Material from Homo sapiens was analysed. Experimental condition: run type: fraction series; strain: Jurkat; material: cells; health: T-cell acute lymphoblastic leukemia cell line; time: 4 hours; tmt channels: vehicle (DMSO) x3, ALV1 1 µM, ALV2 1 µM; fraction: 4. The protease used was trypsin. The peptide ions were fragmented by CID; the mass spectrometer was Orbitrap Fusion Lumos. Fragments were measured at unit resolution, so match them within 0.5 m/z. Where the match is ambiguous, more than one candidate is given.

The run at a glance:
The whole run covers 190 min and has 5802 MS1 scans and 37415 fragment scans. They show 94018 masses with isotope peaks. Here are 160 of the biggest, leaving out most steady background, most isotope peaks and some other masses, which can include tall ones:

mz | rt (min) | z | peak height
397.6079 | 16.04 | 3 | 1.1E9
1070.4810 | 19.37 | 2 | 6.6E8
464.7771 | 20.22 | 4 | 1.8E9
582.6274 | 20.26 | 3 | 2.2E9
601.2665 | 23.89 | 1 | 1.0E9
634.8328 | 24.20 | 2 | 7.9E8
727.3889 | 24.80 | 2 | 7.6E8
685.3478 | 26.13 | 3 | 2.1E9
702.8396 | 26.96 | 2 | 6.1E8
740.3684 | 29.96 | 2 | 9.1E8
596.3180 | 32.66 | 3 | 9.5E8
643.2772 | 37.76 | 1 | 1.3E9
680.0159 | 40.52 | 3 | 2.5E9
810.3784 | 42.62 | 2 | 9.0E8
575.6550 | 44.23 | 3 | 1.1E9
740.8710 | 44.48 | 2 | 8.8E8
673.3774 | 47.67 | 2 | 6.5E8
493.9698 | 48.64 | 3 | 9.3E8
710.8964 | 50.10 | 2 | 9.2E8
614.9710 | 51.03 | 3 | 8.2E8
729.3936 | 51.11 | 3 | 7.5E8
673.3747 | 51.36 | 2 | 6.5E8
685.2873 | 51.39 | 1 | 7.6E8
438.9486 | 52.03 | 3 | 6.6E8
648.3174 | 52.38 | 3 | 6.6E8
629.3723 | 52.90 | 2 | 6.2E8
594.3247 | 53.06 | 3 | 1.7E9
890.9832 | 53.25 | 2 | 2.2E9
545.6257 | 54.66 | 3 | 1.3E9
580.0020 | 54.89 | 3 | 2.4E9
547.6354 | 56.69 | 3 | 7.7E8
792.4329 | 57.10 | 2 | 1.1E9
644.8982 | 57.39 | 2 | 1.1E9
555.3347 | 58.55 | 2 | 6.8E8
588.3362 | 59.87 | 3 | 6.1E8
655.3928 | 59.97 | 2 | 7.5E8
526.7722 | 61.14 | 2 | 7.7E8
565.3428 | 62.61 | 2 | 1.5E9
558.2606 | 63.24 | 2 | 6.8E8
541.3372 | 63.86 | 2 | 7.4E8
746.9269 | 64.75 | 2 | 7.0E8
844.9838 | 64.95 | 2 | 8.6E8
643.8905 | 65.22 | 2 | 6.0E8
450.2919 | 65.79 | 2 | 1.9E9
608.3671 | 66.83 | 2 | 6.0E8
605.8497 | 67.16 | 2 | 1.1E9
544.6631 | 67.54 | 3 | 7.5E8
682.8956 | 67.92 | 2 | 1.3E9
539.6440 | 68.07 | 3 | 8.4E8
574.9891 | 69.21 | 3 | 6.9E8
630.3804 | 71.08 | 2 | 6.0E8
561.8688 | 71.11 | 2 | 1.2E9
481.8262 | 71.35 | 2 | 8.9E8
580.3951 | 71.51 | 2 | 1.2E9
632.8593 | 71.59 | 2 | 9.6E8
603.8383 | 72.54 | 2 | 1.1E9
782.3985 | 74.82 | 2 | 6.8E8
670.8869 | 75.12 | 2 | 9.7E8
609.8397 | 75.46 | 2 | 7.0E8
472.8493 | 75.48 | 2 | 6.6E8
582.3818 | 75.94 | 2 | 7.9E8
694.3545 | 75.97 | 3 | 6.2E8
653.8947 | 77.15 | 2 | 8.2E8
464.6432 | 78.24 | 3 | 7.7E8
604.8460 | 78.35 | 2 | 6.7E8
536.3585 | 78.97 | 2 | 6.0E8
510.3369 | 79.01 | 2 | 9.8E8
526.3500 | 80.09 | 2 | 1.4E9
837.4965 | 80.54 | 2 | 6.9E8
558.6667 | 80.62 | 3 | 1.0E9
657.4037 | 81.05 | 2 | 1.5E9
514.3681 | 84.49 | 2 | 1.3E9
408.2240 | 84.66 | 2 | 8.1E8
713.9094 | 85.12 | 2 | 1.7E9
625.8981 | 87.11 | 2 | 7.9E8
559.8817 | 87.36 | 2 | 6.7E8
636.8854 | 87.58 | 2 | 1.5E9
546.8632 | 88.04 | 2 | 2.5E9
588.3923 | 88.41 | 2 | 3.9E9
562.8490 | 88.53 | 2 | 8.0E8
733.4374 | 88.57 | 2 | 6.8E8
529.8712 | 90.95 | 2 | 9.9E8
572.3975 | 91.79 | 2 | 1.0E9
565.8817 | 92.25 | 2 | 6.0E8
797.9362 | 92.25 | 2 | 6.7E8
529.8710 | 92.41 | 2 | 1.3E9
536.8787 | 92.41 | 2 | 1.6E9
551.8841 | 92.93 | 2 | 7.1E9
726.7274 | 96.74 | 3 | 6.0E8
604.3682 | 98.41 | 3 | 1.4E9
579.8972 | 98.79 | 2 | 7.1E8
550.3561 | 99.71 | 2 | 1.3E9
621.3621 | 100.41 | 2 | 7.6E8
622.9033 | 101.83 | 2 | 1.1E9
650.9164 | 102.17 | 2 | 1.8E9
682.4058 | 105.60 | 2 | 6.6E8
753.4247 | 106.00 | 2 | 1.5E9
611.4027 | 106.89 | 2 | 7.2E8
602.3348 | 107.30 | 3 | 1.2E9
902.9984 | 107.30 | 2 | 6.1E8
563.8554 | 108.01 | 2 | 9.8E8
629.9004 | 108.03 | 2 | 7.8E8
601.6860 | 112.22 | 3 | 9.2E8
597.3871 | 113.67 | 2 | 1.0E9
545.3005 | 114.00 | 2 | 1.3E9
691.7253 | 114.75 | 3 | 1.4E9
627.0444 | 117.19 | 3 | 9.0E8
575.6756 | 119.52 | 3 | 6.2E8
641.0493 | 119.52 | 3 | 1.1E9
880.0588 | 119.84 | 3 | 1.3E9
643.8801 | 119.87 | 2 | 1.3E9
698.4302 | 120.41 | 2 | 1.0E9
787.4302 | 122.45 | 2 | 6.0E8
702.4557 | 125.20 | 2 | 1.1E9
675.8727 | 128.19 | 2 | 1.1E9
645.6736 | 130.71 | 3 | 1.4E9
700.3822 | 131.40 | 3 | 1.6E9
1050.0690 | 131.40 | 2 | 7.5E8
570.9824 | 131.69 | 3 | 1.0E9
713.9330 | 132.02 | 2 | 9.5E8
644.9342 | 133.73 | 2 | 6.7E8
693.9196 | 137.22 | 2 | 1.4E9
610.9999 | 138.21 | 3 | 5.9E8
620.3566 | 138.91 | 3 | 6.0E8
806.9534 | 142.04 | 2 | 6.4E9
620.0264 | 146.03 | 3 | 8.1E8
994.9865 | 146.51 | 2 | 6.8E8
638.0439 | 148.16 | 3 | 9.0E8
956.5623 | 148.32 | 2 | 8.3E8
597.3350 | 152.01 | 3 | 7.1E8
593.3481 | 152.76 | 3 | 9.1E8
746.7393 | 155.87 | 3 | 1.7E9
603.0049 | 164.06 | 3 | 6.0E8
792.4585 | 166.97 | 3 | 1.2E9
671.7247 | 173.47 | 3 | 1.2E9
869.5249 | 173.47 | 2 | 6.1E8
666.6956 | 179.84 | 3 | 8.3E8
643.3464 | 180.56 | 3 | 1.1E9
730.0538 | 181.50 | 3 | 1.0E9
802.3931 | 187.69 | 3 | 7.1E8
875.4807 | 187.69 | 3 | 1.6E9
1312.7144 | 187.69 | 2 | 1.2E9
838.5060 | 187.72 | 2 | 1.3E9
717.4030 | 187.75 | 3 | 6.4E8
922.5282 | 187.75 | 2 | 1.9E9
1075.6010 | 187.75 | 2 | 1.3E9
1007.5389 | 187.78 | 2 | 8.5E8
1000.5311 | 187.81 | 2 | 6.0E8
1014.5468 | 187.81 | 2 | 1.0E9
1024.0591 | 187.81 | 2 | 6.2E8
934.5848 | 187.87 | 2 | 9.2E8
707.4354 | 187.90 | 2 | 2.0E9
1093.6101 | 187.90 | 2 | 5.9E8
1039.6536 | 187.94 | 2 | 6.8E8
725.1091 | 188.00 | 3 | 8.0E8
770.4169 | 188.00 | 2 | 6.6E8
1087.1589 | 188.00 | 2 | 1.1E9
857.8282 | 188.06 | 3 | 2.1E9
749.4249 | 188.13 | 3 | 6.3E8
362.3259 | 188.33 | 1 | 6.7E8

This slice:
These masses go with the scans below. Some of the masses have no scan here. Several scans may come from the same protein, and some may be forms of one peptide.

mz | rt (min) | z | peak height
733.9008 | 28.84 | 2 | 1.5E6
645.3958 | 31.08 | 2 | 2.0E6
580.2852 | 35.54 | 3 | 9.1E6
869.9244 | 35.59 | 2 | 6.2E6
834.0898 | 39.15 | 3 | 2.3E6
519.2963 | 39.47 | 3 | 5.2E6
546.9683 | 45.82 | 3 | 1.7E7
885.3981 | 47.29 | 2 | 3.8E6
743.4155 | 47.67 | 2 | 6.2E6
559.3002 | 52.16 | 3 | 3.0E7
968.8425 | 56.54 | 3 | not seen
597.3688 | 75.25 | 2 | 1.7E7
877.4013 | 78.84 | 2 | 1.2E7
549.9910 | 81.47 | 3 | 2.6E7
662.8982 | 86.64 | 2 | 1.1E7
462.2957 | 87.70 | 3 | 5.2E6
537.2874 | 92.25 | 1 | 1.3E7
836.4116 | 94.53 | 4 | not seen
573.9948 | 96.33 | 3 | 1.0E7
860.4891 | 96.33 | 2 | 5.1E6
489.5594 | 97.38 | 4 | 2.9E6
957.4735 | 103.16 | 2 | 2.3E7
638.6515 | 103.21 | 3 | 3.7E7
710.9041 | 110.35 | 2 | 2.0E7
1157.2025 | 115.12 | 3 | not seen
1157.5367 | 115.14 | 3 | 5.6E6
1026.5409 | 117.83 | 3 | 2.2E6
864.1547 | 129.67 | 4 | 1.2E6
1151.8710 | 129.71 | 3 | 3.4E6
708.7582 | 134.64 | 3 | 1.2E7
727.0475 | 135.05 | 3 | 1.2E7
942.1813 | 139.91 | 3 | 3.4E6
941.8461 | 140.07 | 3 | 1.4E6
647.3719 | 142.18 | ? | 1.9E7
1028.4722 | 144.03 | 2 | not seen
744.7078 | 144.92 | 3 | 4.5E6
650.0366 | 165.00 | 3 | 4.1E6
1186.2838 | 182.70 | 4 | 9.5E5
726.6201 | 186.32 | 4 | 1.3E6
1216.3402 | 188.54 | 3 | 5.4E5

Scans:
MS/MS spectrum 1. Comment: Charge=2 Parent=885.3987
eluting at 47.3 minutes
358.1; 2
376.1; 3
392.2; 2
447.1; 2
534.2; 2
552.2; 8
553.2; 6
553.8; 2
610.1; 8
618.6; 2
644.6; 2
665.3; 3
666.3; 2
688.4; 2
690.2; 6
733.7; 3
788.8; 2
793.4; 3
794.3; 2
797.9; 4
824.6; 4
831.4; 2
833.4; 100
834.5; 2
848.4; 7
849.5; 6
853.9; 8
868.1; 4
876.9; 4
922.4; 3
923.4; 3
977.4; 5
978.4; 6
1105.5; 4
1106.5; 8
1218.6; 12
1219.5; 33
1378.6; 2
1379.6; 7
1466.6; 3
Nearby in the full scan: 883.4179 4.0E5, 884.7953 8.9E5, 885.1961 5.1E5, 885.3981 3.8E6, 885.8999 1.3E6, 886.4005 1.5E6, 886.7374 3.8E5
Assigned peaks: y4 at 392.2, y5 at 552.2, y6 at 665.3, y7 at 793.4, y8 at 922.4, b5 at 848.4, b6 at 977.4, b7 at 1105.5, b8 at 1218.6, b9 at 1378.6, y5-18 at 534.2, b5-17 at 831.4
Top candidate: (+229.16)-EM(+15.99)NDIEQIC(+57.02)SQAS [90%]

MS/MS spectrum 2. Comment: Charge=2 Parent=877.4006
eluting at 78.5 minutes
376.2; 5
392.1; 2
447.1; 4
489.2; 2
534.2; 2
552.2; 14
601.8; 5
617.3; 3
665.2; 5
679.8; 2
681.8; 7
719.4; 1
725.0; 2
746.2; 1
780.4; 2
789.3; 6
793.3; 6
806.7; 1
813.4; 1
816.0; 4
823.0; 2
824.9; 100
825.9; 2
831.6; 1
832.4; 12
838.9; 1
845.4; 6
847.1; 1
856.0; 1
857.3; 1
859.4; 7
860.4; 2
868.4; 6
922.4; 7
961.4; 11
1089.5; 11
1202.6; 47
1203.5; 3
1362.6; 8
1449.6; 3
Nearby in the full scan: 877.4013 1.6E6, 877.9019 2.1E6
Relative to scan 1, this peptide measures about 16.00 Da lighter. Recurring here: scan 1's y4, y5, y6, y7 and y8. Moved by the same mass: scan 1's b5 to 832.4, b6 to 961.4, b7 to 1089.5, b8 to 1202.6, b9 to 1362.6.
Assigned peaks: y4 at 392.1, y5 at 552.2, y6 at 665.2, y7 at 793.3, y8 at 922.4, b5 at 832.4, b6 at 961.4, b7 at 1089.5, b8 at 1202.6, b9 at 1362.6, b10 at 1449.6, precursor-18^2 at 868.4, b8 iso1 at 1203.5
Top candidate: (+229.16)-EMNDIEQIC(+57.02)SQAS [99%]

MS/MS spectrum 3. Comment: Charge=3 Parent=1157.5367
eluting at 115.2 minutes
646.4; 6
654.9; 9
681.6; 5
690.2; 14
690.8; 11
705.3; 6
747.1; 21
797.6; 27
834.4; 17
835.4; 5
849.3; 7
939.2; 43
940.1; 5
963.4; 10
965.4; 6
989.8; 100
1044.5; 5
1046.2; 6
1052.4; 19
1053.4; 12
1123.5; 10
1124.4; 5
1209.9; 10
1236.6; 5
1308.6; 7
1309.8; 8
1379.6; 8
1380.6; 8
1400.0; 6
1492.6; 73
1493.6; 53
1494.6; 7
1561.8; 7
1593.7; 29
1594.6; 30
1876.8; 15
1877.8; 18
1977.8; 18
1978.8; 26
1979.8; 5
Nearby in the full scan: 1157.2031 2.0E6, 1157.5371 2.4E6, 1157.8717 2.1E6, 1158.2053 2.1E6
Assigned peaks: y6 at 705.3, y7 at 834.4, y8 at 965.4, y9 at 1052.4, y10 at 1123.5, y11 at 1236.6, y17 at 1876.8, y17^2 at 939.2, y18 at 1977.8, y18^2 at 989.8, y19^2 at 1046.2, b6 at 849.3, b7 at 963.4, b10 at 1308.6, b10^2 at 654.9, b11 at 1379.6, b11^2 at 690.2, b12 at 1492.6, b12^2 at 747.1, b13 at 1593.7, b13^2 at 797.6, b21^2 at 1209.9, b23-18^2 at 1309.8, y7 iso1 at 835.4, y9 iso1 at 1053.4, y10 iso1 at 1124.4, b11 iso1 at 1380.6, b12 iso1 at 1493.6, b13 iso1 at 1594.6, y17 iso1 at 1877.8, y18 iso1 at 1978.8
Top candidate: (+229.16)-SM(+15.99)ANEANSEEAITPQQSAELASMELNESSR at M+1 [85%]

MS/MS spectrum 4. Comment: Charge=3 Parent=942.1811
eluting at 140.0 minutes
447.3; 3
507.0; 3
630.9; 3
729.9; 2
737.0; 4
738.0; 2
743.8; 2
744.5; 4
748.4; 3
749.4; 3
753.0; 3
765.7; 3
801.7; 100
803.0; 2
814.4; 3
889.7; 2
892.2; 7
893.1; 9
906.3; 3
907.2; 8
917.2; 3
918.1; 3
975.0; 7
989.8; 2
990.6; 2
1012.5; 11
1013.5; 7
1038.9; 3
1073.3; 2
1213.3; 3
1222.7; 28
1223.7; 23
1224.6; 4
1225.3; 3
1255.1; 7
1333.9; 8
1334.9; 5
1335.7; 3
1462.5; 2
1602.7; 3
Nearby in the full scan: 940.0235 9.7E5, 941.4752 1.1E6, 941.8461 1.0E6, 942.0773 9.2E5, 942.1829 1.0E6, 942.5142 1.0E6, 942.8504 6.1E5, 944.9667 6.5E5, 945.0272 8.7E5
Assigned peaks: y2 at 447.3, y8 at 1012.5, y8^2 at 507.0, y10 at 1222.7, y17^2 at 1038.9, b5 at 748.4, b9^2 at 630.9, b12^2 at 801.7, b14^2 at 906.3, y8 iso1 at 1013.5, y10 iso1 at 1223.7
Top candidate: (+229.16)-GLSFNPVC(+57.02)RPEDPLPGPSNIAK(+229.16) at M+1 [90%]

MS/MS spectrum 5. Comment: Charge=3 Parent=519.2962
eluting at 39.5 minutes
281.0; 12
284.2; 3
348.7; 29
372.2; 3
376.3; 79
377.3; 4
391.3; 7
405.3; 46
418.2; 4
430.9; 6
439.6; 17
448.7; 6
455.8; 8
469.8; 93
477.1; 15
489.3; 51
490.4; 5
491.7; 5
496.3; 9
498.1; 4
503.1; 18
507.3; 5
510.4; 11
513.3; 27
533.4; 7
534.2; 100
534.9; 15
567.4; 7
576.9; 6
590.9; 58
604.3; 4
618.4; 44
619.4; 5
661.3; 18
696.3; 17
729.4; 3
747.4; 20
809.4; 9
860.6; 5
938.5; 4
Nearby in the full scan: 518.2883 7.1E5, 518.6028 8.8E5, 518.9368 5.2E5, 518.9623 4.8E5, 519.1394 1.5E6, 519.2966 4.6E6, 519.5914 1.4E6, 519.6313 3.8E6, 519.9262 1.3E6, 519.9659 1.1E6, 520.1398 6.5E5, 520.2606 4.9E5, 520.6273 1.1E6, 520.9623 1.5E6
Assigned peaks: y1 at 376.3, y2 at 489.3, y3 at 618.4, y4 at 747.4, y5 at 860.6, y5^2 at 430.9, b2 at 496.3, b3 at 567.4, b3^2 at 284.2, b4 at 696.3, b4^2 at 348.7, b5 at 809.4, b5^2 at 405.3, b6 at 938.5, b6^2 at 469.8, b7^2 at 534.2, b8^2 at 590.9, y4-18 at 729.4, precursor-18^3 at 513.3, y1 iso1 at 377.3, y2 iso1 at 490.4, y3 iso1 at 619.4
Top candidate: (+229.16)-EHAELEELK(+229.16) [99%]

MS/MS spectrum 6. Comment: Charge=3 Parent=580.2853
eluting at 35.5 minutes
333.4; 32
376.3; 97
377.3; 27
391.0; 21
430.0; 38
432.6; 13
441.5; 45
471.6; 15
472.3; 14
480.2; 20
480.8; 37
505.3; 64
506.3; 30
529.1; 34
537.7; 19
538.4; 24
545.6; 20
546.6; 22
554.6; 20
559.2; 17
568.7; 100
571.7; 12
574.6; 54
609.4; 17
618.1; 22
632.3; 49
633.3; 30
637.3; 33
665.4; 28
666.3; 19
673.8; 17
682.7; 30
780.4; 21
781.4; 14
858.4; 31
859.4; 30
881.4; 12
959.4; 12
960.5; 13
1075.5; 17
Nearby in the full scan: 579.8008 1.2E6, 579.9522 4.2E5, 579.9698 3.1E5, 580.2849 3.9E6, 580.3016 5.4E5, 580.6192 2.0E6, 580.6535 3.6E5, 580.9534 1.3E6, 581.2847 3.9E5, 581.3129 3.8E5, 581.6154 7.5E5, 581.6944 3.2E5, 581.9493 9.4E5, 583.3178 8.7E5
Assigned peaks: y1 at 376.3, y2 at 505.3, y3 at 665.4, y3^2 at 333.4, y4 at 780.4, y4^2 at 391.0, y5 at 881.4, y5^2 at 441.5, y7^2 at 554.6, b2 at 472.3, b3 at 632.3, b5 at 858.4, b5^2 at 430.0, b6 at 959.4, b6^2 at 480.2, b7^2 at 537.7, b8^2 at 618.1, b9^2 at 682.7, precursor-18^3 at 574.6, y1 iso1 at 377.3
Top candidate: (+229.16)-LEC(+57.02)PETDC(+57.02)EK(+229.16) [99%]

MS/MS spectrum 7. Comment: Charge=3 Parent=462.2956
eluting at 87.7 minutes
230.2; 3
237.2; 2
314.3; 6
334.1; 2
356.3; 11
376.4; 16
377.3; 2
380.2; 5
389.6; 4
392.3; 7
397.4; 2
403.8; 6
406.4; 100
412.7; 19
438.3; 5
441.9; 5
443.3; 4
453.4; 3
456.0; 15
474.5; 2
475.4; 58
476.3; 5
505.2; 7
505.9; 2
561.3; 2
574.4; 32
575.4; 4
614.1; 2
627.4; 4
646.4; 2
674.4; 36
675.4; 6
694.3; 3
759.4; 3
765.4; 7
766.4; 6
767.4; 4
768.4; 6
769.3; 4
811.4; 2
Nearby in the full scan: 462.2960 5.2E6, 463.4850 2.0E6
Assigned peaks: y1 at 376.4, y2 at 475.4, y3 at 574.4, y4^2 at 356.3, y5^2 at 412.7, b3 at 561.3, b4 at 674.4, b5 at 811.4, b5^2 at 406.4, b6^2 at 456.0, y2 iso1 at 476.3, y3 iso1 at 575.4, b4 iso1 at 675.4
Top candidate: (+229.16)-FPSLHVVK(+229.16) [99%]

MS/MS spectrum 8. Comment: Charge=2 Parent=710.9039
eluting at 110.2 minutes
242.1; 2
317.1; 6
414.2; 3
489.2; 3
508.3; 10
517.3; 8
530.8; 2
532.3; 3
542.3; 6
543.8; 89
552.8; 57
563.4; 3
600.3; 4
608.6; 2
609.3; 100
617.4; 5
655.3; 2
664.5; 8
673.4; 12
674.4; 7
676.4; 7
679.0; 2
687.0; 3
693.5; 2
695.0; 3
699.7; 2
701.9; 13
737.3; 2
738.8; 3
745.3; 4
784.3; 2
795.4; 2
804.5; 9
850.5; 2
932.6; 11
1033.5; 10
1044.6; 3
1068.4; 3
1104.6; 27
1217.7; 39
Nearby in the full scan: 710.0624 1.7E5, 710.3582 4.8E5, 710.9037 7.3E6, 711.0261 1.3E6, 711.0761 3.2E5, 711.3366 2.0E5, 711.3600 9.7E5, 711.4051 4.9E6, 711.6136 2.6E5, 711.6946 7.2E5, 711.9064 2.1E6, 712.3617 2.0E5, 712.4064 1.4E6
Assigned peaks: y3 at 317.1, y5 at 489.2, y6 at 617.4, y7 at 745.3, b3 at 563.4, b4 at 676.4, b5 at 804.5, b6 at 932.6, b7 at 1033.5, b8 at 1104.6, b9 at 1217.7, y6-17 at 600.3, precursor-18^2 at 701.9
Top candidate: (+229.16)-VYALQQTALQG [99%]

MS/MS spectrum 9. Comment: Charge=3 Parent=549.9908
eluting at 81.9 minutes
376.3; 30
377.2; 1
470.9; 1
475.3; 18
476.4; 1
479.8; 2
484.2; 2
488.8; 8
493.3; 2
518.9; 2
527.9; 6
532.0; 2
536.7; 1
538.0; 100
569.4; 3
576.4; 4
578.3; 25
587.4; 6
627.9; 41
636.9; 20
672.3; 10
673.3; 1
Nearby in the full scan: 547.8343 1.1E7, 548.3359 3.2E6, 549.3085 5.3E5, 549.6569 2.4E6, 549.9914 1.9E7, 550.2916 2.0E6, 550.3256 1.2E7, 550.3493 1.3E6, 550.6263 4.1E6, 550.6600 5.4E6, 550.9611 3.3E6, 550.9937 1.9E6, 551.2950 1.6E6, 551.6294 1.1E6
Assigned peaks: y1 at 376.3, y2 at 475.3, y3 at 576.4, y7^2 at 488.8, b4 at 672.3, b7^2 at 493.3, b10^2 at 636.9, b8-18^2 at 527.9, b9-18^2 at 578.3, b10-18^2 at 627.9, y1 iso1 at 377.2, y2 iso1 at 476.4, b4 iso1 at 673.3
Top candidate: (+229.16)-DLTIPESSTVK(+229.16) [90%]

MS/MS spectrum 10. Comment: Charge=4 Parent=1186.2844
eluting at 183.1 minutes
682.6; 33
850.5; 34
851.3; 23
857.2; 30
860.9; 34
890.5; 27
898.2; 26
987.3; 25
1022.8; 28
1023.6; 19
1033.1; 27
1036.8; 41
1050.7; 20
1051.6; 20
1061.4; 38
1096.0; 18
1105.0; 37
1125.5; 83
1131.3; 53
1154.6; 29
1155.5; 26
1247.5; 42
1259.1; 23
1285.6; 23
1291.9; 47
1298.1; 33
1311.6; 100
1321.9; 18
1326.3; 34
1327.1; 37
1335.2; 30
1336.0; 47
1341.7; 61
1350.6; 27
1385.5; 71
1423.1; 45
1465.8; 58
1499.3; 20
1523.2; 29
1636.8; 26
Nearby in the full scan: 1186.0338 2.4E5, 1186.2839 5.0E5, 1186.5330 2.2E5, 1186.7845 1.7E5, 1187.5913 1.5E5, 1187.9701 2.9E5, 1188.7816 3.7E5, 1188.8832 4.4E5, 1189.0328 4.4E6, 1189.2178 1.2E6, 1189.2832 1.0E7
Assigned peaks: y7 at 850.5, y9 at 1050.7, y12 at 1350.6, b14^2 at 860.9, b17^2 at 1022.8, b18^2 at 1105.0, b22^2 at 1335.2, b22^3 at 890.5, b38^3 at 1499.3, b8-18 at 1061.4, b10-18 at 1285.6, b22-18^2 at 1326.3, y7 iso1 at 851.3
Top candidate: (+229.16)-M(+15.99)AC(+57.02)GGHGYSHC(+57.02)SGLPNIYVNFTPSC(+57.02)TFEGENTVMMLQTAR at M+2 [85%]

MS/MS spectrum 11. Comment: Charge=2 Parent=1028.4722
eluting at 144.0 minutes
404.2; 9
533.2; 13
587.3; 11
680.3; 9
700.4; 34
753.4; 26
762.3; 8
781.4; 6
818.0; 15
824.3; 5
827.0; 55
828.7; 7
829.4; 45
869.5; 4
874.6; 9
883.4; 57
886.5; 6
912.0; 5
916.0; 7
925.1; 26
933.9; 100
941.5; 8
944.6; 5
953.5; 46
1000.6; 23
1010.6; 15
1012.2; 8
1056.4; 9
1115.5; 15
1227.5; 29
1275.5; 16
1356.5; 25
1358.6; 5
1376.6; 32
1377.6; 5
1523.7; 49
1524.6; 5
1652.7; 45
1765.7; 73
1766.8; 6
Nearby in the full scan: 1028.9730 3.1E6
Assigned peaks: y4 at 404.2, y5 at 533.2, y6 at 680.3, y7 at 781.4, y8 at 941.5, y9 at 1056.4, y11 at 1227.5, y12 at 1356.5, b3 at 587.3, b4 at 700.4, b5 at 829.4, b6 at 886.5, b7 at 1000.6, b8 at 1115.5, b9 at 1275.5, b10 at 1376.6, b11 at 1523.7, b12 at 1652.7, b13 at 1765.7, b6-17 at 869.5, b10-18 at 1358.6, b10 iso1 at 1377.6, b11 iso1 at 1524.6, b13 iso1 at 1766.8
Top candidate: (+229.16)-LDEIEGNDC(+57.02)TFEITGN [99%]

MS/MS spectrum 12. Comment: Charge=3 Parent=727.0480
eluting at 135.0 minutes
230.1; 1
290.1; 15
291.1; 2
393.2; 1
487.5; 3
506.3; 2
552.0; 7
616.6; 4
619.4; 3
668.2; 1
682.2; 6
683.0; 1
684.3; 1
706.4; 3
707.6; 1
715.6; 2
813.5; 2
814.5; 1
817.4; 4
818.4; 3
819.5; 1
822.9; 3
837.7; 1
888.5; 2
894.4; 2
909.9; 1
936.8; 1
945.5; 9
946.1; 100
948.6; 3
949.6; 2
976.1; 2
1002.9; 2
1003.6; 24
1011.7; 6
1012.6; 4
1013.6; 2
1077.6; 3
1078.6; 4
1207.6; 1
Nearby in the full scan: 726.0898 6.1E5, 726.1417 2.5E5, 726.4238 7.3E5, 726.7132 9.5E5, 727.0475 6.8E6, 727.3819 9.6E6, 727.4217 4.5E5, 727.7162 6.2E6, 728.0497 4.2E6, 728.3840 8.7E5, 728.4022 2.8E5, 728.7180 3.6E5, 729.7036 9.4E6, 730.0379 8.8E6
Assigned peaks: y2 at 290.1, y7 at 817.4, y8^2 at 487.5, y9^2 at 552.0, y10^2 at 616.6, b2 at 506.3, b3 at 619.4, b4 at 706.4, b6 at 948.6, b7 at 1077.6, b9^2 at 682.2, b14^2 at 945.5
Top candidate: (+229.16)-YLLSLEEERPALMDDR [99%]

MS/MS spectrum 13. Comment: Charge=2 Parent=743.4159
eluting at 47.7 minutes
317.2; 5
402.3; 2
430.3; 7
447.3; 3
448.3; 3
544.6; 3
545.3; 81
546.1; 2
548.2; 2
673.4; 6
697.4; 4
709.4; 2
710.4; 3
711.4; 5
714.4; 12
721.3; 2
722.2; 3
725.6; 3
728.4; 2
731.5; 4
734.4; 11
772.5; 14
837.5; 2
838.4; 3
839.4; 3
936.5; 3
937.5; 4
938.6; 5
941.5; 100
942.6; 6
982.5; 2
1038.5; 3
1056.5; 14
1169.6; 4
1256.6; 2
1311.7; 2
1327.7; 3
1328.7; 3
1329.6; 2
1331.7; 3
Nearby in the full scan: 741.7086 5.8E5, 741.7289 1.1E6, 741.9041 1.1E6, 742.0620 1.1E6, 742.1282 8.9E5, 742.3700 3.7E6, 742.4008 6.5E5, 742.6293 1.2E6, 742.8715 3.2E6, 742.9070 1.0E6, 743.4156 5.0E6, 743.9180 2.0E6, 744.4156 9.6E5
Assigned peaks: y4 at 447.3, y7 at 714.4, y10 at 941.5, y11 at 1056.5, y12 at 1169.6, b1 at 317.2, b2 at 430.3, b3 at 545.3, b5 at 673.4, b6 at 772.5, b8 at 982.5, b12 at 1311.7, y7-17 at 697.4, y11-18 at 1038.5, a2 at 402.3, precursor-18^2 at 734.4, y10 iso1 at 942.6
Top candidate: (+229.16)-SLN(+0.98)GAVPLGSNAR [98%]

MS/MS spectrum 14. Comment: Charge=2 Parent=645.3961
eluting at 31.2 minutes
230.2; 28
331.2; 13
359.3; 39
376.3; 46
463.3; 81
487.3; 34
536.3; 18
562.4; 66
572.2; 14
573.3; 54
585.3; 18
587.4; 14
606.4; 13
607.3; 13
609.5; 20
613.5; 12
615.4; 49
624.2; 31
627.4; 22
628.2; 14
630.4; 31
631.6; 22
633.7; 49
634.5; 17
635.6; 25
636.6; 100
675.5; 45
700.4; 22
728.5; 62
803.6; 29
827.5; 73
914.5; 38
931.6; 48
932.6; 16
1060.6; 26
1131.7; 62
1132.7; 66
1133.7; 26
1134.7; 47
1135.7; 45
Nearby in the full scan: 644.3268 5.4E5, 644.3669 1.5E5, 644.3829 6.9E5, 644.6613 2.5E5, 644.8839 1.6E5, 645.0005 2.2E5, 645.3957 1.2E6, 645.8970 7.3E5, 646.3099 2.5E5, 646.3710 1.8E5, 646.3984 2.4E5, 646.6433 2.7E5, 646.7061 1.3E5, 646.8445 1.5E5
Assigned peaks: y1 at 376.3, y2 at 463.3, y3 at 562.4, y4 at 675.5, y5 at 803.6, y6 at 931.6, b1 at 359.3, b2 at 487.3, b3 at 615.4, b4 at 728.5, b5 at 827.5, b6 at 914.5, a1 at 331.2, a3 at 587.4, precursor-18^2 at 636.6, y6 iso1 at 932.6
Top candidate: (+229.16)-EQQLVSK(+229.16) [99%]

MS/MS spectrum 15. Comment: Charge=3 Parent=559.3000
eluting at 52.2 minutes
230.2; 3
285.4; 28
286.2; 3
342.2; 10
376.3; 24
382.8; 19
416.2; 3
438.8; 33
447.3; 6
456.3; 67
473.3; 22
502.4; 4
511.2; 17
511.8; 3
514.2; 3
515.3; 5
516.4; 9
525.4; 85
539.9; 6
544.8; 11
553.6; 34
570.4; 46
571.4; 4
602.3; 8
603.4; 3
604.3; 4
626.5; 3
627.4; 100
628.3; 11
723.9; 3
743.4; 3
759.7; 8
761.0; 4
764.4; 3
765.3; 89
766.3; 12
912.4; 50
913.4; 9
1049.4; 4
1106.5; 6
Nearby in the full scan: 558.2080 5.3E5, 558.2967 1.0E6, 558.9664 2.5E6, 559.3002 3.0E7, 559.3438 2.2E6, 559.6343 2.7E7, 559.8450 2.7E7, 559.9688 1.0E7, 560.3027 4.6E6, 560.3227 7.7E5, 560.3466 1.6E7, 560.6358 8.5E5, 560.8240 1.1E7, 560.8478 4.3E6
Assigned peaks: y1 at 376.3, y2 at 473.3, y3 at 570.4, y4 at 627.4, y5 at 764.4, y5^2 at 382.8, y6^2 at 456.3, b2 at 416.2, b5 at 765.3, b6 at 912.4, b7 at 1049.4, b7^2 at 525.4, b8 at 1106.5, b9^2 at 602.3, b7-18^2 at 516.4, b8-18^2 at 544.8, y3 iso1 at 571.4, y4 iso1 at 628.3, b5 iso1 at 766.3, b6 iso1 at 913.4
Top candidate: (+229.16)-GEFSDFHGPPK(+229.16) [99%]

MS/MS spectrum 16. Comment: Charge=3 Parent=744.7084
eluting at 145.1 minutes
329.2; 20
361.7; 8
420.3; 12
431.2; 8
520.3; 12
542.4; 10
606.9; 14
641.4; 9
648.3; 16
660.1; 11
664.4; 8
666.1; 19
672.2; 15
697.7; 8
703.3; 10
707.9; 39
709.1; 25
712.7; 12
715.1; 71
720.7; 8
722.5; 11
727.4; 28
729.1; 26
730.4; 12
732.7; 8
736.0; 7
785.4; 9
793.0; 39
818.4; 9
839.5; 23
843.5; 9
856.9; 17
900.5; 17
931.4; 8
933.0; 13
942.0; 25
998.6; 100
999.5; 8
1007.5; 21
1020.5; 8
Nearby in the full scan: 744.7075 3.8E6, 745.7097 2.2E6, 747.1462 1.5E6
Assigned peaks: y5 at 520.3, y6 at 648.3, y8 at 818.4, y10 at 1020.5, b1 at 329.2, b4 at 641.4, b6 at 839.5, b9^2 at 606.9, b10^2 at 664.4, b11^2 at 707.9, b13^2 at 793.0, b14^2 at 856.9, b15^2 at 900.5, b17^2 at 1007.5, b5-18 at 722.5, b12-18^2 at 727.4, b16-18^2 at 942.0, b17-18^2 at 998.6
Top candidate: (+229.16)-VPQSVVDEEDSGLQSTLEA [90%]

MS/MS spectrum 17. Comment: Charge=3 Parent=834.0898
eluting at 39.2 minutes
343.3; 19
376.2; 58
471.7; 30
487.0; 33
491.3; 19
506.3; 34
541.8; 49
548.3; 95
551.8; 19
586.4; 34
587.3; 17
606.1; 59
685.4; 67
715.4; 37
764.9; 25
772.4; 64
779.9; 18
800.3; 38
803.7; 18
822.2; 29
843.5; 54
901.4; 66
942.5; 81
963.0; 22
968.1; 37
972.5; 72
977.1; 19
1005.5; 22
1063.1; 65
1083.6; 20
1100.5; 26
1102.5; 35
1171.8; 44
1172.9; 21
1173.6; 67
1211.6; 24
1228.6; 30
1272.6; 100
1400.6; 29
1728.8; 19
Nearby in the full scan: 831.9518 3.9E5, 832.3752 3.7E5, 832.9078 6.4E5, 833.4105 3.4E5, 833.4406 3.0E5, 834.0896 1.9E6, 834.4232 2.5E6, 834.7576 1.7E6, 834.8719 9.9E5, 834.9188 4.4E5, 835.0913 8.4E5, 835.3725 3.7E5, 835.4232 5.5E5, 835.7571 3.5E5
Assigned peaks: y1 at 376.2, y2 at 491.3, y3 at 548.3, y4 at 685.4, y4^2 at 343.3, y5 at 772.4, y6 at 901.4, y7 at 972.5, y7^2 at 487.0, y8 at 1100.5, y9 at 1228.6, y12^2 at 779.9, b3 at 586.4, b4 at 715.4, b5 at 843.5, b6 at 942.5, b6^2 at 471.7, b7 at 1102.5, b7^2 at 551.8, b8 at 1173.6, b9 at 1272.6, b10 at 1400.6, b11^2 at 764.9, b12^2 at 800.3, b13 at 1728.8, b15^2 at 977.1, b16^2 at 1005.5, b17^2 at 1063.1, y8-17 at 1083.6, y9-17 at 1211.6, b15-18^2 at 968.1, b3 iso1 at 587.3
Top candidate: (+229.16)-EQVEQVC(+57.02)AVQQAESHGDK(+229.16) [99%]

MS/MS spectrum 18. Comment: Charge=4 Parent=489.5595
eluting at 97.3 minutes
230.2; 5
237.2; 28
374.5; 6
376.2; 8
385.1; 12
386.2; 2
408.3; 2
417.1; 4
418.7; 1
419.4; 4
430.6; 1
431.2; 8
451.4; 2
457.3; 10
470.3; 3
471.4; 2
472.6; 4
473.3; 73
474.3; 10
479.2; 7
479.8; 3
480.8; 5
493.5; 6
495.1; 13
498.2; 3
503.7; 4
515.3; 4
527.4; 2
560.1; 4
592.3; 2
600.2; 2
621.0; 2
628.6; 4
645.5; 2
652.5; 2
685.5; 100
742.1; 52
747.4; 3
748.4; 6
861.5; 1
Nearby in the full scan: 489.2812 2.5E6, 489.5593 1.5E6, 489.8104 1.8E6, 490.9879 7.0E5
Assigned peaks: y1 at 376.2, y2 at 473.3, y2^2 at 237.2, b3 at 515.3, b5^2 at 493.5, b9^2 at 685.5, b10^2 at 742.1, y2 iso1 at 474.3
Top candidate: (+229.16)-IGDLK(+229.16)PTGEIPK(+229.16) [99%]

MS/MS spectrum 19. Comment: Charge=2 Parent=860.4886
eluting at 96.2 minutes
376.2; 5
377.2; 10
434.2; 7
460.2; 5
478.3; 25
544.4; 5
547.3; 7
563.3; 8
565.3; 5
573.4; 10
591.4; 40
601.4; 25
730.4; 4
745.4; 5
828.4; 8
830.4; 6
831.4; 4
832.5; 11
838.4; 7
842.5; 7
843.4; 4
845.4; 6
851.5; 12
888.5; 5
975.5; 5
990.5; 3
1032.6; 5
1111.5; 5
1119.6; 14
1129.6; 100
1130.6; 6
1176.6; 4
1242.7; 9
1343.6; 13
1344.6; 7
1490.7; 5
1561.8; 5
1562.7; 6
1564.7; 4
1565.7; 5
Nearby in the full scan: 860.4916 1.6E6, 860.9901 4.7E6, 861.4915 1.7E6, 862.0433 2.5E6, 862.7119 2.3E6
Assigned peaks: y1 at 376.2, y3 at 544.4, y4 at 601.4, y5 at 730.4, y7 at 888.5, y8 at 975.5, y9 at 1032.6, y10 at 1129.6, y10^2 at 565.3, y11 at 1242.7, y12 at 1343.6, b1 at 377.2, b2 at 478.3, b3 at 591.4, b5 at 745.4, b6 at 832.5, b8 at 990.5, b9 at 1119.6, b10 at 1176.6, b2-18 at 460.2, b3-18 at 573.4, a3 at 563.3, precursor-18^2 at 851.5, y10 iso1 at 1130.6
Top candidate: (+229.16)-FTLPGSGTEGPAK(+229.16) [99%]

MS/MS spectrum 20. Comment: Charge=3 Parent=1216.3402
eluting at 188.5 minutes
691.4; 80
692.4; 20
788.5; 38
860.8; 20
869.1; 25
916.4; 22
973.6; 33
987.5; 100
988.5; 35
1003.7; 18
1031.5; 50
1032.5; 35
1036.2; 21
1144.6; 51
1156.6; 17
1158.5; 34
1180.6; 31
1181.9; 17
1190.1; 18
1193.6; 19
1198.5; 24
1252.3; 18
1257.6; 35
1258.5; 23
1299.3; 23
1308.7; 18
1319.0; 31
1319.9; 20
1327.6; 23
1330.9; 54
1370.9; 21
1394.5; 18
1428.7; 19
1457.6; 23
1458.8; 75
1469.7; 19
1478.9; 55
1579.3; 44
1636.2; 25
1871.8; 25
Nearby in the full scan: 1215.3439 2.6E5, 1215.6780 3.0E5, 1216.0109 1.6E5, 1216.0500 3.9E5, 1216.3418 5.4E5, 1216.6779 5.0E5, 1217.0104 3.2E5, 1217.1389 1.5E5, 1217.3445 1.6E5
Assigned peaks: y6 at 916.4, y7 at 1031.5, y8 at 1144.6, y9 at 1257.6, y10 at 1370.9, y19^2 at 1190.1, y22^2 at 1330.9, y23^2 at 1394.5, y25^2 at 1478.9, b4 at 691.4, b7 at 987.5, b12 at 1457.6, b21^2 at 1252.3, b22^2 at 1308.7, b25^2 at 1458.8, b27^2 at 1579.3, y25-18^2 at 1469.7, y5 or b5 at 788.5, b28^2 or y28^2 at 1636.2, b4 iso1 at 692.4, b7 iso1 at 988.5, y7 iso1 at 1032.5, y9 iso1 at 1258.5
Top candidate: (+229.16)-FQSVPAQPGQTSPLLQ(+0.98)YFGILLDQGQLNK(+229.16) [40%]; or (+229.16)-FQSVPAQPGQTSPLLQYFGILLDQGQLNK(+229.16) at M+1 [15%]; or (+229.16)-FQSVPAQPGQ(+0.98)TSPLLQYFGILLDQGQLNK(+229.16) [10%]

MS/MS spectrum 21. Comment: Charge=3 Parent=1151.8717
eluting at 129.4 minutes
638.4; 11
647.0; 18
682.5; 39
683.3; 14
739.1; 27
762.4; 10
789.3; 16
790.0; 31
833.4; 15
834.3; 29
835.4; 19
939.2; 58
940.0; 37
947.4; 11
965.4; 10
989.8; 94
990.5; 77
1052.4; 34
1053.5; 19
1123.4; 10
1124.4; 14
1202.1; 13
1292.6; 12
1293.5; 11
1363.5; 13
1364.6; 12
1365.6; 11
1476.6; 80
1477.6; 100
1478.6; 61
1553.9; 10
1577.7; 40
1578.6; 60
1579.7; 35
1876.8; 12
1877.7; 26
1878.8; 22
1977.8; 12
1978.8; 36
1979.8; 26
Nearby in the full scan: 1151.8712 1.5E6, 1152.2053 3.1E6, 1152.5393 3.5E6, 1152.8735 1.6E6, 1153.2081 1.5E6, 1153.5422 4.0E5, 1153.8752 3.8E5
Assigned peaks: y7 at 834.3, y8 at 965.4, y9 at 1052.4, y10 at 1123.4, y12 at 1365.6, y17 at 1876.8, y17^2 at 939.2, y18 at 1977.8, y18^2 at 989.8, b6 at 833.4, b7 at 947.4, b10 at 1292.6, b10^2 at 647.0, b11 at 1363.5, b12 at 1476.6, b12^2 at 739.1, b13 at 1577.7, b13^2 at 789.3, b5 or y14^2 at 762.4, y7 iso1 at 835.4, y9 iso1 at 1053.5, b10 iso1 at 1293.5, b11 iso1 at 1364.6
Top candidate: (+229.16)-SMANEANSEEAITPQQSAELASMELNESSR [90%]

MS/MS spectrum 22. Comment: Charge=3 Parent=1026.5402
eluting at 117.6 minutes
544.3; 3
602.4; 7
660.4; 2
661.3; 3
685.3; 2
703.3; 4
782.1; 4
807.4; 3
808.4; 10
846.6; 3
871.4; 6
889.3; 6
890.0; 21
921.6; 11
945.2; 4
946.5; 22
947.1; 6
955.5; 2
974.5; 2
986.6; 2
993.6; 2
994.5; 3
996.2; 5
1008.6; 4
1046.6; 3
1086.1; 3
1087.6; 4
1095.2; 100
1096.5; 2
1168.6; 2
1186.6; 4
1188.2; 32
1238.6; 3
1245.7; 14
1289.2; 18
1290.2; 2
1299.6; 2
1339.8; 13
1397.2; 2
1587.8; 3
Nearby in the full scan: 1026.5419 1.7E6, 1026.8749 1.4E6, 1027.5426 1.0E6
Assigned peaks: y3 at 602.4, y11^2 at 782.1, y12^2 at 846.6, y13^2 at 890.0, y16^2 at 1046.6, y17^2 at 1095.2, y18^2 at 1188.2, y19^2 at 1245.7, y20^2 at 1289.2, y21^2 at 1339.8, y22^2 at 1397.2, b8 at 703.3, b9 at 889.3, b10 at 986.6, b12 at 1186.6, b13 at 1299.6, b23^2 at 1238.6, y17-18^2 at 1086.1, b8-18 at 685.3, b9-18 at 871.4, y14^2 or b19^2 at 946.5
Top candidate: VGAGDTSDWPTVLSESSTTVAGK(+229.16)PEK(+229.16) [99%]

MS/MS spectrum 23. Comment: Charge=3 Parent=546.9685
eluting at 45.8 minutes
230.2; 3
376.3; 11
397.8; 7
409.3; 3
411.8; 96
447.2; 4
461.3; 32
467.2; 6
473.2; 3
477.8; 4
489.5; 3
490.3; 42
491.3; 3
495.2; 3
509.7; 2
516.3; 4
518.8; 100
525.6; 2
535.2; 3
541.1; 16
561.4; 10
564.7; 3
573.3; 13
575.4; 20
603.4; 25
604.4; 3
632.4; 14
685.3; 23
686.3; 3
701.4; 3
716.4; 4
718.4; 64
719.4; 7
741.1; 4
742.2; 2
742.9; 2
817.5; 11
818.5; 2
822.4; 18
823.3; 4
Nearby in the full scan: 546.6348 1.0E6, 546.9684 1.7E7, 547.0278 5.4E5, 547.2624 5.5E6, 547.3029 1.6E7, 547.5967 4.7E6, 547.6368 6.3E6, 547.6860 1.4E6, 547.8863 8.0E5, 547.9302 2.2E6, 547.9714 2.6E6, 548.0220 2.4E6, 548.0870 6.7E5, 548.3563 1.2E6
Assigned peaks: y1 at 376.3, y2 at 490.3, y3 at 603.4, y4 at 718.4, y5 at 817.5, y5^2 at 409.3, y6^2 at 477.8, b3 at 685.3, b4 at 822.4, b4^2 at 411.8, b5^2 at 461.3, b6^2 at 518.8, b7^2 at 575.4, b8^2 at 632.4, y4-17 at 701.4, precursor-18^3 at 541.1, y2 iso1 at 491.3, y3 iso1 at 604.4, b3 iso1 at 686.3, y4 iso1 at 719.4, y5 iso1 at 818.5, b4 iso1 at 823.3
Top candidate: (+229.16)-YYEHVDINK(+229.16) [99%]

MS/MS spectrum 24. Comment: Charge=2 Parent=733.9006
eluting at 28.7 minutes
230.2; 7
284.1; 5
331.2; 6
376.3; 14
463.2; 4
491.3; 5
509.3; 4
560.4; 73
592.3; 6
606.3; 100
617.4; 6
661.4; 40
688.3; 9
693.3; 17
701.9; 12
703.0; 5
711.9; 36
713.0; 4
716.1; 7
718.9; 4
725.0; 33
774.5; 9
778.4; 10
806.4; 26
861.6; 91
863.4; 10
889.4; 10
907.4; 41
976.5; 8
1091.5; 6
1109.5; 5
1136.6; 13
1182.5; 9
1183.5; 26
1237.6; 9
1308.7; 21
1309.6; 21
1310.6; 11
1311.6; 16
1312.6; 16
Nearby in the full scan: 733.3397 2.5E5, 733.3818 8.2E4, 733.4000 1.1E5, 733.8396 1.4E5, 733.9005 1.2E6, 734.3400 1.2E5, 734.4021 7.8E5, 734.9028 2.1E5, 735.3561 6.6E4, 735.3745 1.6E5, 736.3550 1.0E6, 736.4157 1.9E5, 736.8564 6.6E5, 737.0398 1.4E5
Assigned peaks: y1 at 376.3, y3 at 560.4, y4 at 661.4, y5 at 774.5, y6 at 861.6, y7 at 976.5, y8 at 1136.6, b1 at 331.2, b2 at 491.3, b3 at 606.3, b4 at 693.3, b5 at 806.4, b6 at 907.4, b8 at 1091.5, b6-18 at 889.4, a5 at 778.4, precursor-18^2 at 725.0
Top candidate: (+229.16)-TC(+57.02)DSITPSK(+229.16) [99%]

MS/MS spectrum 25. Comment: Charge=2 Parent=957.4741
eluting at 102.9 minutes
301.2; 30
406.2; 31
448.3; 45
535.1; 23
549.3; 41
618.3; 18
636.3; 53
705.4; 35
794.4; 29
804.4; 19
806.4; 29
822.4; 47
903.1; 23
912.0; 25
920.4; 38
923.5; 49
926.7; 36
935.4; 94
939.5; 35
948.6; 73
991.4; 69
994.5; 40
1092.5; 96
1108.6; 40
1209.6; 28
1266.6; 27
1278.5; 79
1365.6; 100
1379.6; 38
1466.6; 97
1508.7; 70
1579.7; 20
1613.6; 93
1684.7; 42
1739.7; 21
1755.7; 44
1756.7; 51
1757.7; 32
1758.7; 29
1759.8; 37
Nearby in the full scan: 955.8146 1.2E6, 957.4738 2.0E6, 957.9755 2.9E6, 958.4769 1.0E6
Assigned peaks: y3 at 406.2, y4 at 535.1, y6 at 705.4, y7 at 806.4, y8 at 920.4, y9 at 991.4, y10 at 1092.5, y11 at 1278.5, y12 at 1365.6, y13 at 1466.6, y14 at 1613.6, b1 at 301.2, b2 at 448.3, b3 at 549.3, b4 at 636.3, b5 at 822.4, b6 at 923.5, b7 at 994.5, b8 at 1108.6, b9 at 1209.6, b10 at 1266.6, b11 at 1379.6, b12 at 1508.7, b13 at 1579.7, b14 at 1739.7, b4-18 at 618.3, b5-18 at 804.4, a5 at 794.4, precursor-18^2 at 948.6
Top candidate: (+229.16)-AFTSWTANTGIEAC(+57.02)R [99%]

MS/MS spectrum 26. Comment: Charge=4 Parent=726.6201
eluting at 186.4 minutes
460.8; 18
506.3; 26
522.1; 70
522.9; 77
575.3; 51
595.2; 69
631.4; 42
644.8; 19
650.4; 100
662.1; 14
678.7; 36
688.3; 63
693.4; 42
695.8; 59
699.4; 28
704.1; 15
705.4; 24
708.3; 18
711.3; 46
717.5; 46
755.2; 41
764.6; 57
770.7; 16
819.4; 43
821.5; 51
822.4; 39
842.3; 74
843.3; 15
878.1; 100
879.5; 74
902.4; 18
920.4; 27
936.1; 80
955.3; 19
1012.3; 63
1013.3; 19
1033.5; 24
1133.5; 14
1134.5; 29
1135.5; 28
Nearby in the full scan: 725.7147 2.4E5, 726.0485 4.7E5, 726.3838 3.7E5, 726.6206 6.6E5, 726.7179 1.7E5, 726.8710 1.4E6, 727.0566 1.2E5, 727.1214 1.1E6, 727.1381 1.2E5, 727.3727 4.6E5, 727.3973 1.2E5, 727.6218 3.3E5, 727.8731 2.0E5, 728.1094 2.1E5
Assigned peaks: y4 at 595.2, y5 at 755.2, y6 at 842.3, y7 at 955.3, y8 at 1012.3, y11^2 at 688.3, y14^2 at 879.5, y15^2 at 936.1, y16^3 at 662.1, y17^3 at 695.8, b2 at 506.3, b5 at 819.4, b6 at 920.4, b6^2 at 460.8, b7 at 1033.5, b10^2 at 699.4, b12^2 at 821.5, b13^2 at 878.1, b15^3 at 650.4, b18^3 at 770.7, b6-18 at 902.4, a3 at 575.3, y6 iso1 at 843.3, y8 iso1 at 1013.3
Top candidate: (+229.16)-YLPTDTLLNHMLIHGLSC(+57.02)PYC(+57.02)R [99%]

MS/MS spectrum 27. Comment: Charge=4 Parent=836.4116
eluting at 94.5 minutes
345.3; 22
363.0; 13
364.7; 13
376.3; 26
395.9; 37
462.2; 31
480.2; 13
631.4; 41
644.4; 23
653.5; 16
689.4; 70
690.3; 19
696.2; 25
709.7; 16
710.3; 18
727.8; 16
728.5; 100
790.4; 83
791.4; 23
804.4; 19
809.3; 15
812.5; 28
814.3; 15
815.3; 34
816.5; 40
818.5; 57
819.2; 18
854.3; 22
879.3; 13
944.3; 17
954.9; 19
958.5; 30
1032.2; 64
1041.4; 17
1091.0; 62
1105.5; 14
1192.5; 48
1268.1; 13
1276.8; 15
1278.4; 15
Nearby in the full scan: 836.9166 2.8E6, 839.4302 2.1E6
Assigned peaks: y1 at 376.3, y4 at 689.4, y4^2 at 345.3, y5 at 790.4, y5^2 at 395.9, y10^2 at 631.4, y14^2 at 818.5, b16^2 at 954.9, b18^2 at 1041.4, b19^2 at 1091.0, b23^2 at 1276.8, b18-18^2 at 1032.2, y15^2 or b14^2 at 854.3, y4 iso1 at 690.3, y5 iso1 at 791.4
Top candidate: (+229.16)-IC(+57.02)EEETGSTSIQAADSTAVN(+0.98)GSITPTDK(+229.16) at M+1 [50%]; or (+229.16)-IC(+57.02)EEETGSTSIQ(+0.98)AADSTAVNGSITPTDK(+229.16) at M+1 [10%]

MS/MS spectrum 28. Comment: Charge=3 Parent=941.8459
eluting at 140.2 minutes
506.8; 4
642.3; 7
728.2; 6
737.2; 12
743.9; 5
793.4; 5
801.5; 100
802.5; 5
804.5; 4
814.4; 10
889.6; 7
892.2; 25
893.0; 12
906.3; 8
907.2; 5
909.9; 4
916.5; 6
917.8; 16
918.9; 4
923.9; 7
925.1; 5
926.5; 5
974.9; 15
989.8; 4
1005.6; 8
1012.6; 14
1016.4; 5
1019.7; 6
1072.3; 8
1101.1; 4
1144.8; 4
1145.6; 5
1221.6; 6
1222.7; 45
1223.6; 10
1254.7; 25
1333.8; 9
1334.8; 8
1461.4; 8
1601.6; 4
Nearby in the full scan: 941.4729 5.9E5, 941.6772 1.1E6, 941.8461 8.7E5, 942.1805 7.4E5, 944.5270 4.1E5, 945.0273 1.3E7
Assigned peaks: y8 at 1012.6, y8^2 at 506.8, y10 at 1222.7, b11^2 at 743.9, b12 at 1601.6, b12^2 at 801.5, b14^2 at 906.3, b7-18 at 926.5, a7 at 916.5, b16-18^2 or b16-17^2 at 974.9, y10 iso1 at 1223.6
Top candidate: (+229.16)-GLSFNPVC(+57.02)RPEDPLPGPSNIAK(+229.16) [60%]

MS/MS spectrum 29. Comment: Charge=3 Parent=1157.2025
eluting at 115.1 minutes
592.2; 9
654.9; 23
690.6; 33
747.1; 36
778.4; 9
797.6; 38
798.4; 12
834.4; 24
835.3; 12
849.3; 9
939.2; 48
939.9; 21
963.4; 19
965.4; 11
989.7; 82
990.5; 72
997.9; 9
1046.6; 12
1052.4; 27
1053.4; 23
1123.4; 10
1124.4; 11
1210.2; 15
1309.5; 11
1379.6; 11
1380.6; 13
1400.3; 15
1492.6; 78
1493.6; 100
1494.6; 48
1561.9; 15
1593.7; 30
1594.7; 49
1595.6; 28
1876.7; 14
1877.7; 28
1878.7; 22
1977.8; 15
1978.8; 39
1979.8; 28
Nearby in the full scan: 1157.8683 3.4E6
Against scan 21, this peptide measures about 15.99 Da heavier. Recurring here: that scan's y7, y8, y9, y10, y17, y17^2, y18 and y18^2. Moved by the same mass, divided by the ion's charge: scan 21's b6 to 849.3, b7 to 963.4, b10^2 to 654.9, b11 to 1379.6, b12 to 1492.6.
Assigned peaks: y5 at 592.2, y7 at 834.4, y8 at 965.4, y9 at 1052.4, y10 at 1123.4, y17 at 1876.7, y17^2 at 939.2, y18 at 1977.8, y18^2 at 989.7, b5 at 778.4, b6 at 849.3, b7 at 963.4, b10^2 at 654.9, b11 at 1379.6, b11^2 at 690.6, b12 at 1492.6, b13 at 1593.7, b13^2 at 797.6, b23-18^2 at 1309.5, y7 iso1 at 835.3, y9 iso1 at 1053.4
Top candidate: (+229.16)-SM(+15.99)ANEANSEEAITPQQSAELASMELNESSR [90%]

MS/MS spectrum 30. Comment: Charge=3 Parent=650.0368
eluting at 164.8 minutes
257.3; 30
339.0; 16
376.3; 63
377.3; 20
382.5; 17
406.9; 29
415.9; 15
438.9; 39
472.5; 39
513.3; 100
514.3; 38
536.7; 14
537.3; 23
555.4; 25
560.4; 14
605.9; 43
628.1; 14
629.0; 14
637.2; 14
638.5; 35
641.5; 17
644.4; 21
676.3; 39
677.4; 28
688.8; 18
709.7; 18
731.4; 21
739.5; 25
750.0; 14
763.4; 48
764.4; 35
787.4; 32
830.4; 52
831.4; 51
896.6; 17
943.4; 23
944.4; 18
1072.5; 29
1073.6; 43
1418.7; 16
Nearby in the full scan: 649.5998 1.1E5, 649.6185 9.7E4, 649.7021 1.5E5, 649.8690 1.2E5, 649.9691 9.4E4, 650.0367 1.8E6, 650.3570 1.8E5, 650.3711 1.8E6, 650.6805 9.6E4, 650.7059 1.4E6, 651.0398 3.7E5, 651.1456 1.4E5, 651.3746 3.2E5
Assigned peaks: y1 at 376.3, y2 at 513.3, y2^2 at 257.3, y3 at 676.3, y3^2 at 339.0, y4 at 763.4, y4^2 at 382.5, y5^2 at 438.9, b4 at 731.4, b5 at 830.4, b5^2 at 415.9, b6 at 943.4, b6^2 at 472.5, b7 at 1072.5, b7^2 at 536.7, b9^2 at 637.2, b11^2 at 787.4, y10^2 or b10-18^2 at 709.7, precursor-18^3 at 644.4, y1 iso1 at 377.3, y2 iso1 at 514.3, b6 iso1 at 944.4
Top candidate: (+229.16)-WDVTVLELSYHK(+229.16) [99%]

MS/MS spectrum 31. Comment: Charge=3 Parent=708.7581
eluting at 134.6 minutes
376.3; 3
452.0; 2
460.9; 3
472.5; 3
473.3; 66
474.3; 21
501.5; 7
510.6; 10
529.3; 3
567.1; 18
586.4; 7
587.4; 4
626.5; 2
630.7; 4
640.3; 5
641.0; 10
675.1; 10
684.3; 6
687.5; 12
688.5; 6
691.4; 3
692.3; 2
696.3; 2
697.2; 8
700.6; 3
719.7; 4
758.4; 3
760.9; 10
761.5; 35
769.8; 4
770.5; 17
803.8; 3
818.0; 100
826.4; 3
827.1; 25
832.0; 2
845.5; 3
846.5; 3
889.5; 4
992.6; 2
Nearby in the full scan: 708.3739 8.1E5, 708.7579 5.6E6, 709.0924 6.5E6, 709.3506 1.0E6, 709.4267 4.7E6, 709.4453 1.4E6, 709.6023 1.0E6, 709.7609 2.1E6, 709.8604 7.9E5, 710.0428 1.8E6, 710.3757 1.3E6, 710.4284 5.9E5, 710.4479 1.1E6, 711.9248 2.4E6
Assigned peaks: y1 at 376.3, y2 at 473.3, y3 at 586.4, y4 at 687.5, y5 at 758.4, y6 at 845.5, y7 at 992.6, b5 at 691.4, b8^2 at 510.6, b9^2 at 567.1, b10^2 at 640.3, b11-18^2 at 675.1, b13-18^2 at 760.9, y2 iso1 at 474.3, y3 iso1 at 587.4, y4 iso1 at 688.5
Top candidate: (+229.16)-LPGGHQTVLFSATLPK(+229.16) [99%]

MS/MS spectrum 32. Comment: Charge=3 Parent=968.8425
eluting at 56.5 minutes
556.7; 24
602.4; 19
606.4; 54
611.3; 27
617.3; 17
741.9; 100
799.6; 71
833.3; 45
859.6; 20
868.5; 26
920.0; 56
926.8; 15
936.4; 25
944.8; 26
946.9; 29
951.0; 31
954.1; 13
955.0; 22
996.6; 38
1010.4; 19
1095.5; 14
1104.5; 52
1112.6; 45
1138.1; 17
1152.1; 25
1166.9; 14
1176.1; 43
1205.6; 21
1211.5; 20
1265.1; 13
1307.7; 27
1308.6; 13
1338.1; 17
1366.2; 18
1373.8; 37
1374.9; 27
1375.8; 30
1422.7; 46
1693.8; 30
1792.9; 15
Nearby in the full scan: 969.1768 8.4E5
Assigned peaks: y3 at 602.4, y7 at 1112.6, y7^2 at 556.7, y8^2 at 606.4, y11^2 at 741.9, y12^2 at 799.6, y15^2 at 955.0, y19^2 at 1176.1, b4 at 611.3, b6 at 868.5, b7 at 996.6, b10 at 1307.7, b11 at 1422.7, b14 at 1693.8, b15 at 1792.9, b19^2 at 1152.1, b21^2 at 1265.1, y7-17 at 1095.5, b16-18^2 at 936.4, b10 iso1 at 1308.6
Top candidate: (+229.16)-PNIGQEQPVDDAAEVPQREPEK(+229.16) [90%]

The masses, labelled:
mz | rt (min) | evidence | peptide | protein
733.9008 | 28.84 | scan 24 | (+229.16)-TC(+57.02)DSITPSK(+229.16) | NOL8
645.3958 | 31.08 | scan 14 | (+229.16)-EQQLVSK(+229.16) | TMCO6
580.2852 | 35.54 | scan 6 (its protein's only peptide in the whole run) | (+229.16)-LEC(+57.02)PETDC(+57.02)EK(+229.16) | IFIT5 (rests on one peptide)
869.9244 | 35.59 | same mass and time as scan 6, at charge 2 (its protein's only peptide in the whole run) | (+229.16)-LEC(+57.02)PETDC(+57.02)EK(+229.16) | IFIT5 (rests on one peptide)
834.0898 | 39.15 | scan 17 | (+229.16)-EQVEQVC(+57.02)AVQQAESHGDK(+229.16) | REV1
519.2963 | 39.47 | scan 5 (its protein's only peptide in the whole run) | (+229.16)-EHAELEELK(+229.16) | IRAG2 (rests on one peptide)
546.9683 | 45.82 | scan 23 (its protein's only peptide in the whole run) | (+229.16)-YYEHVDINK(+229.16) | AP4S1 (rests on one peptide)
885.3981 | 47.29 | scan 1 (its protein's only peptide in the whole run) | (+229.16)-EM(+15.99)NDIEQIC(+57.02)SQAS | XPNPEP3 (rests on one peptide)
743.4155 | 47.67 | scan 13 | (+229.16)-SLN(+0.98)GAVPLGSNAR | ADNP
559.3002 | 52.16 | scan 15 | (+229.16)-GEFSDFHGPPK(+229.16) | NOL8
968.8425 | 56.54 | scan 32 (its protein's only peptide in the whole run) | (+229.16)-PNIGQEQPVDDAAEVPQREPEK(+229.16) | OS9 (rests on one peptide)
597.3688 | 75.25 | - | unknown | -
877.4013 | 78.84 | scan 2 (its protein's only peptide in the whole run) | (+229.16)-EMNDIEQIC(+57.02)SQAS | XPNPEP3 (rests on one peptide)
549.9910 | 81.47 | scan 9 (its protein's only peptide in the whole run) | (+229.16)-DLTIPESSTVK(+229.16) | GLYR1 (rests on one peptide)
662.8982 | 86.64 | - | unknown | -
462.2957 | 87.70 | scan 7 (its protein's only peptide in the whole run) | (+229.16)-FPSLHVVK(+229.16) | FEM1A (rests on one peptide)
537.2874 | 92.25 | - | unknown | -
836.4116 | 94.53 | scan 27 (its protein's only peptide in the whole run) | (+229.16)-IC(+57.02)EEETGSTSIQAADSTAVN(+0.98)GSITPTDK(+229.16) at M+1 (uncertain) | GLYR1, if the peptide is right (rests on one peptide)
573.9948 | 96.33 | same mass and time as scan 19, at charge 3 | (+229.16)-FTLPGSGTEGPAK(+229.16) | ROGDI
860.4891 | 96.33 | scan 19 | (+229.16)-FTLPGSGTEGPAK(+229.16) | ROGDI
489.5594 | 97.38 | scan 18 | (+229.16)-IGDLK(+229.16)PTGEIPK(+229.16) | DENND6A
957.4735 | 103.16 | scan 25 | (+229.16)-AFTSWTANTGIEAC(+57.02)R | ACOX1
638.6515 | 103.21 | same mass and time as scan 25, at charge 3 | (+229.16)-AFTSWTANTGIEAC(+57.02)R | ACOX1
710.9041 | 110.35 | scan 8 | (+229.16)-VYALQQTALQG | TMCO6
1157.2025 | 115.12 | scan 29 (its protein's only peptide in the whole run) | (+229.16)-SM(+15.99)ANEANSEEAITPQQSAELASMELNESSR | NCOR2 (rests on one peptide)
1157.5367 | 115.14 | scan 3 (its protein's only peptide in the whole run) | (+229.16)-SM(+15.99)ANEANSEEAITPQQSAELASMELNESSR at M+1 | NCOR2 (rests on one peptide)
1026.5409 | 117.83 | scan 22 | VGAGDTSDWPTVLSESSTTVAGK(+229.16)PEK(+229.16) | SPINDOC
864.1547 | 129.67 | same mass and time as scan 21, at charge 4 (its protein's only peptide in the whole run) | (+229.16)-SMANEANSEEAITPQQSAELASMELNESSR | NCOR2 (rests on one peptide)
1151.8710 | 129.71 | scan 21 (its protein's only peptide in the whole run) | (+229.16)-SMANEANSEEAITPQQSAELASMELNESSR | NCOR2 (rests on one peptide)
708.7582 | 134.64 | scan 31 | (+229.16)-LPGGHQTVLFSATLPK(+229.16) | DDX54
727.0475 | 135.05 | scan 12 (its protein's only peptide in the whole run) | (+229.16)-YLLSLEEERPALMDDR | PATL1 (rests on one peptide)
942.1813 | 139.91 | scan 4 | (+229.16)-GLSFNPVC(+57.02)RPEDPLPGPSNIAK(+229.16) at M+1 | REV1
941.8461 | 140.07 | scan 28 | (+229.16)-GLSFNPVC(+57.02)RPEDPLPGPSNIAK(+229.16) (uncertain) | REV1, if the peptide is right
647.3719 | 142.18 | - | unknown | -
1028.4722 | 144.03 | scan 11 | (+229.16)-LDEIEGNDC(+57.02)TFEITGN | ARHGEF6
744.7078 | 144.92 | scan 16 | (+229.16)-VPQSVVDEEDSGLQSTLEA | DDX54
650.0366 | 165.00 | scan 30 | (+229.16)-WDVTVLELSYHK(+229.16) | CDC73
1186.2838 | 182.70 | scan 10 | (+229.16)-M(+15.99)AC(+57.02)GGHGYSHC(+57.02)SGLPNIYVNFTPSC(+57.02)TFEGENTVMMLQTAR at M+2 | ACOX1
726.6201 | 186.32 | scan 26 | (+229.16)-YLPTDTLLNHMLIHGLSC(+57.02)PYC(+57.02)R | ADNP
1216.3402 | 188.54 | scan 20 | (+229.16)-FQSVPAQPGQTSPLLQ(+0.98)YFGILLDQGQLNK(+229.16) (only a guess) | CLTC, if the peptide is right

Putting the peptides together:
- Scans 4 and 17: 2 peptides of DNA repair protein REV1 (REV1, Q9UBZ9). These scans cover residues 141-162 and 952-969 of its 1251 residues. Scan 28 may belong here too.
- Scans 8 and 14: 2 peptides of Transmembrane and coiled-coil domain-containing protein 6 (TMCO6, Q96DC7). These scans cover residues 36-42 and 483-493 of its 493 residues.
- Scans 10 and 25: 2 peptides of Peroxisomal acyl-coenzyme A oxidase 1 (ACOX1, Q15067). These scans cover residues 379-433 of its 660 residues.
- Scans 13 and 26: 2 peptides of Activity-dependent neuroprotector homeobox protein (ADNP, Q9H2P0). These scans cover residues 204-216 and 497-518 of its 1102 residues.
- Scans 15 and 24: 2 peptides of Nucleolar protein 8 (NOL8, Q76FK4). These scans cover residues 208-218 and 258-266 of its 1167 residues.
- Scans 16 and 31: 2 peptides of ATP-dependent RNA helicase DDX54 (DDX54, Q8TDD1). These scans cover residues 268-283 and 483-501 of its 881 residues.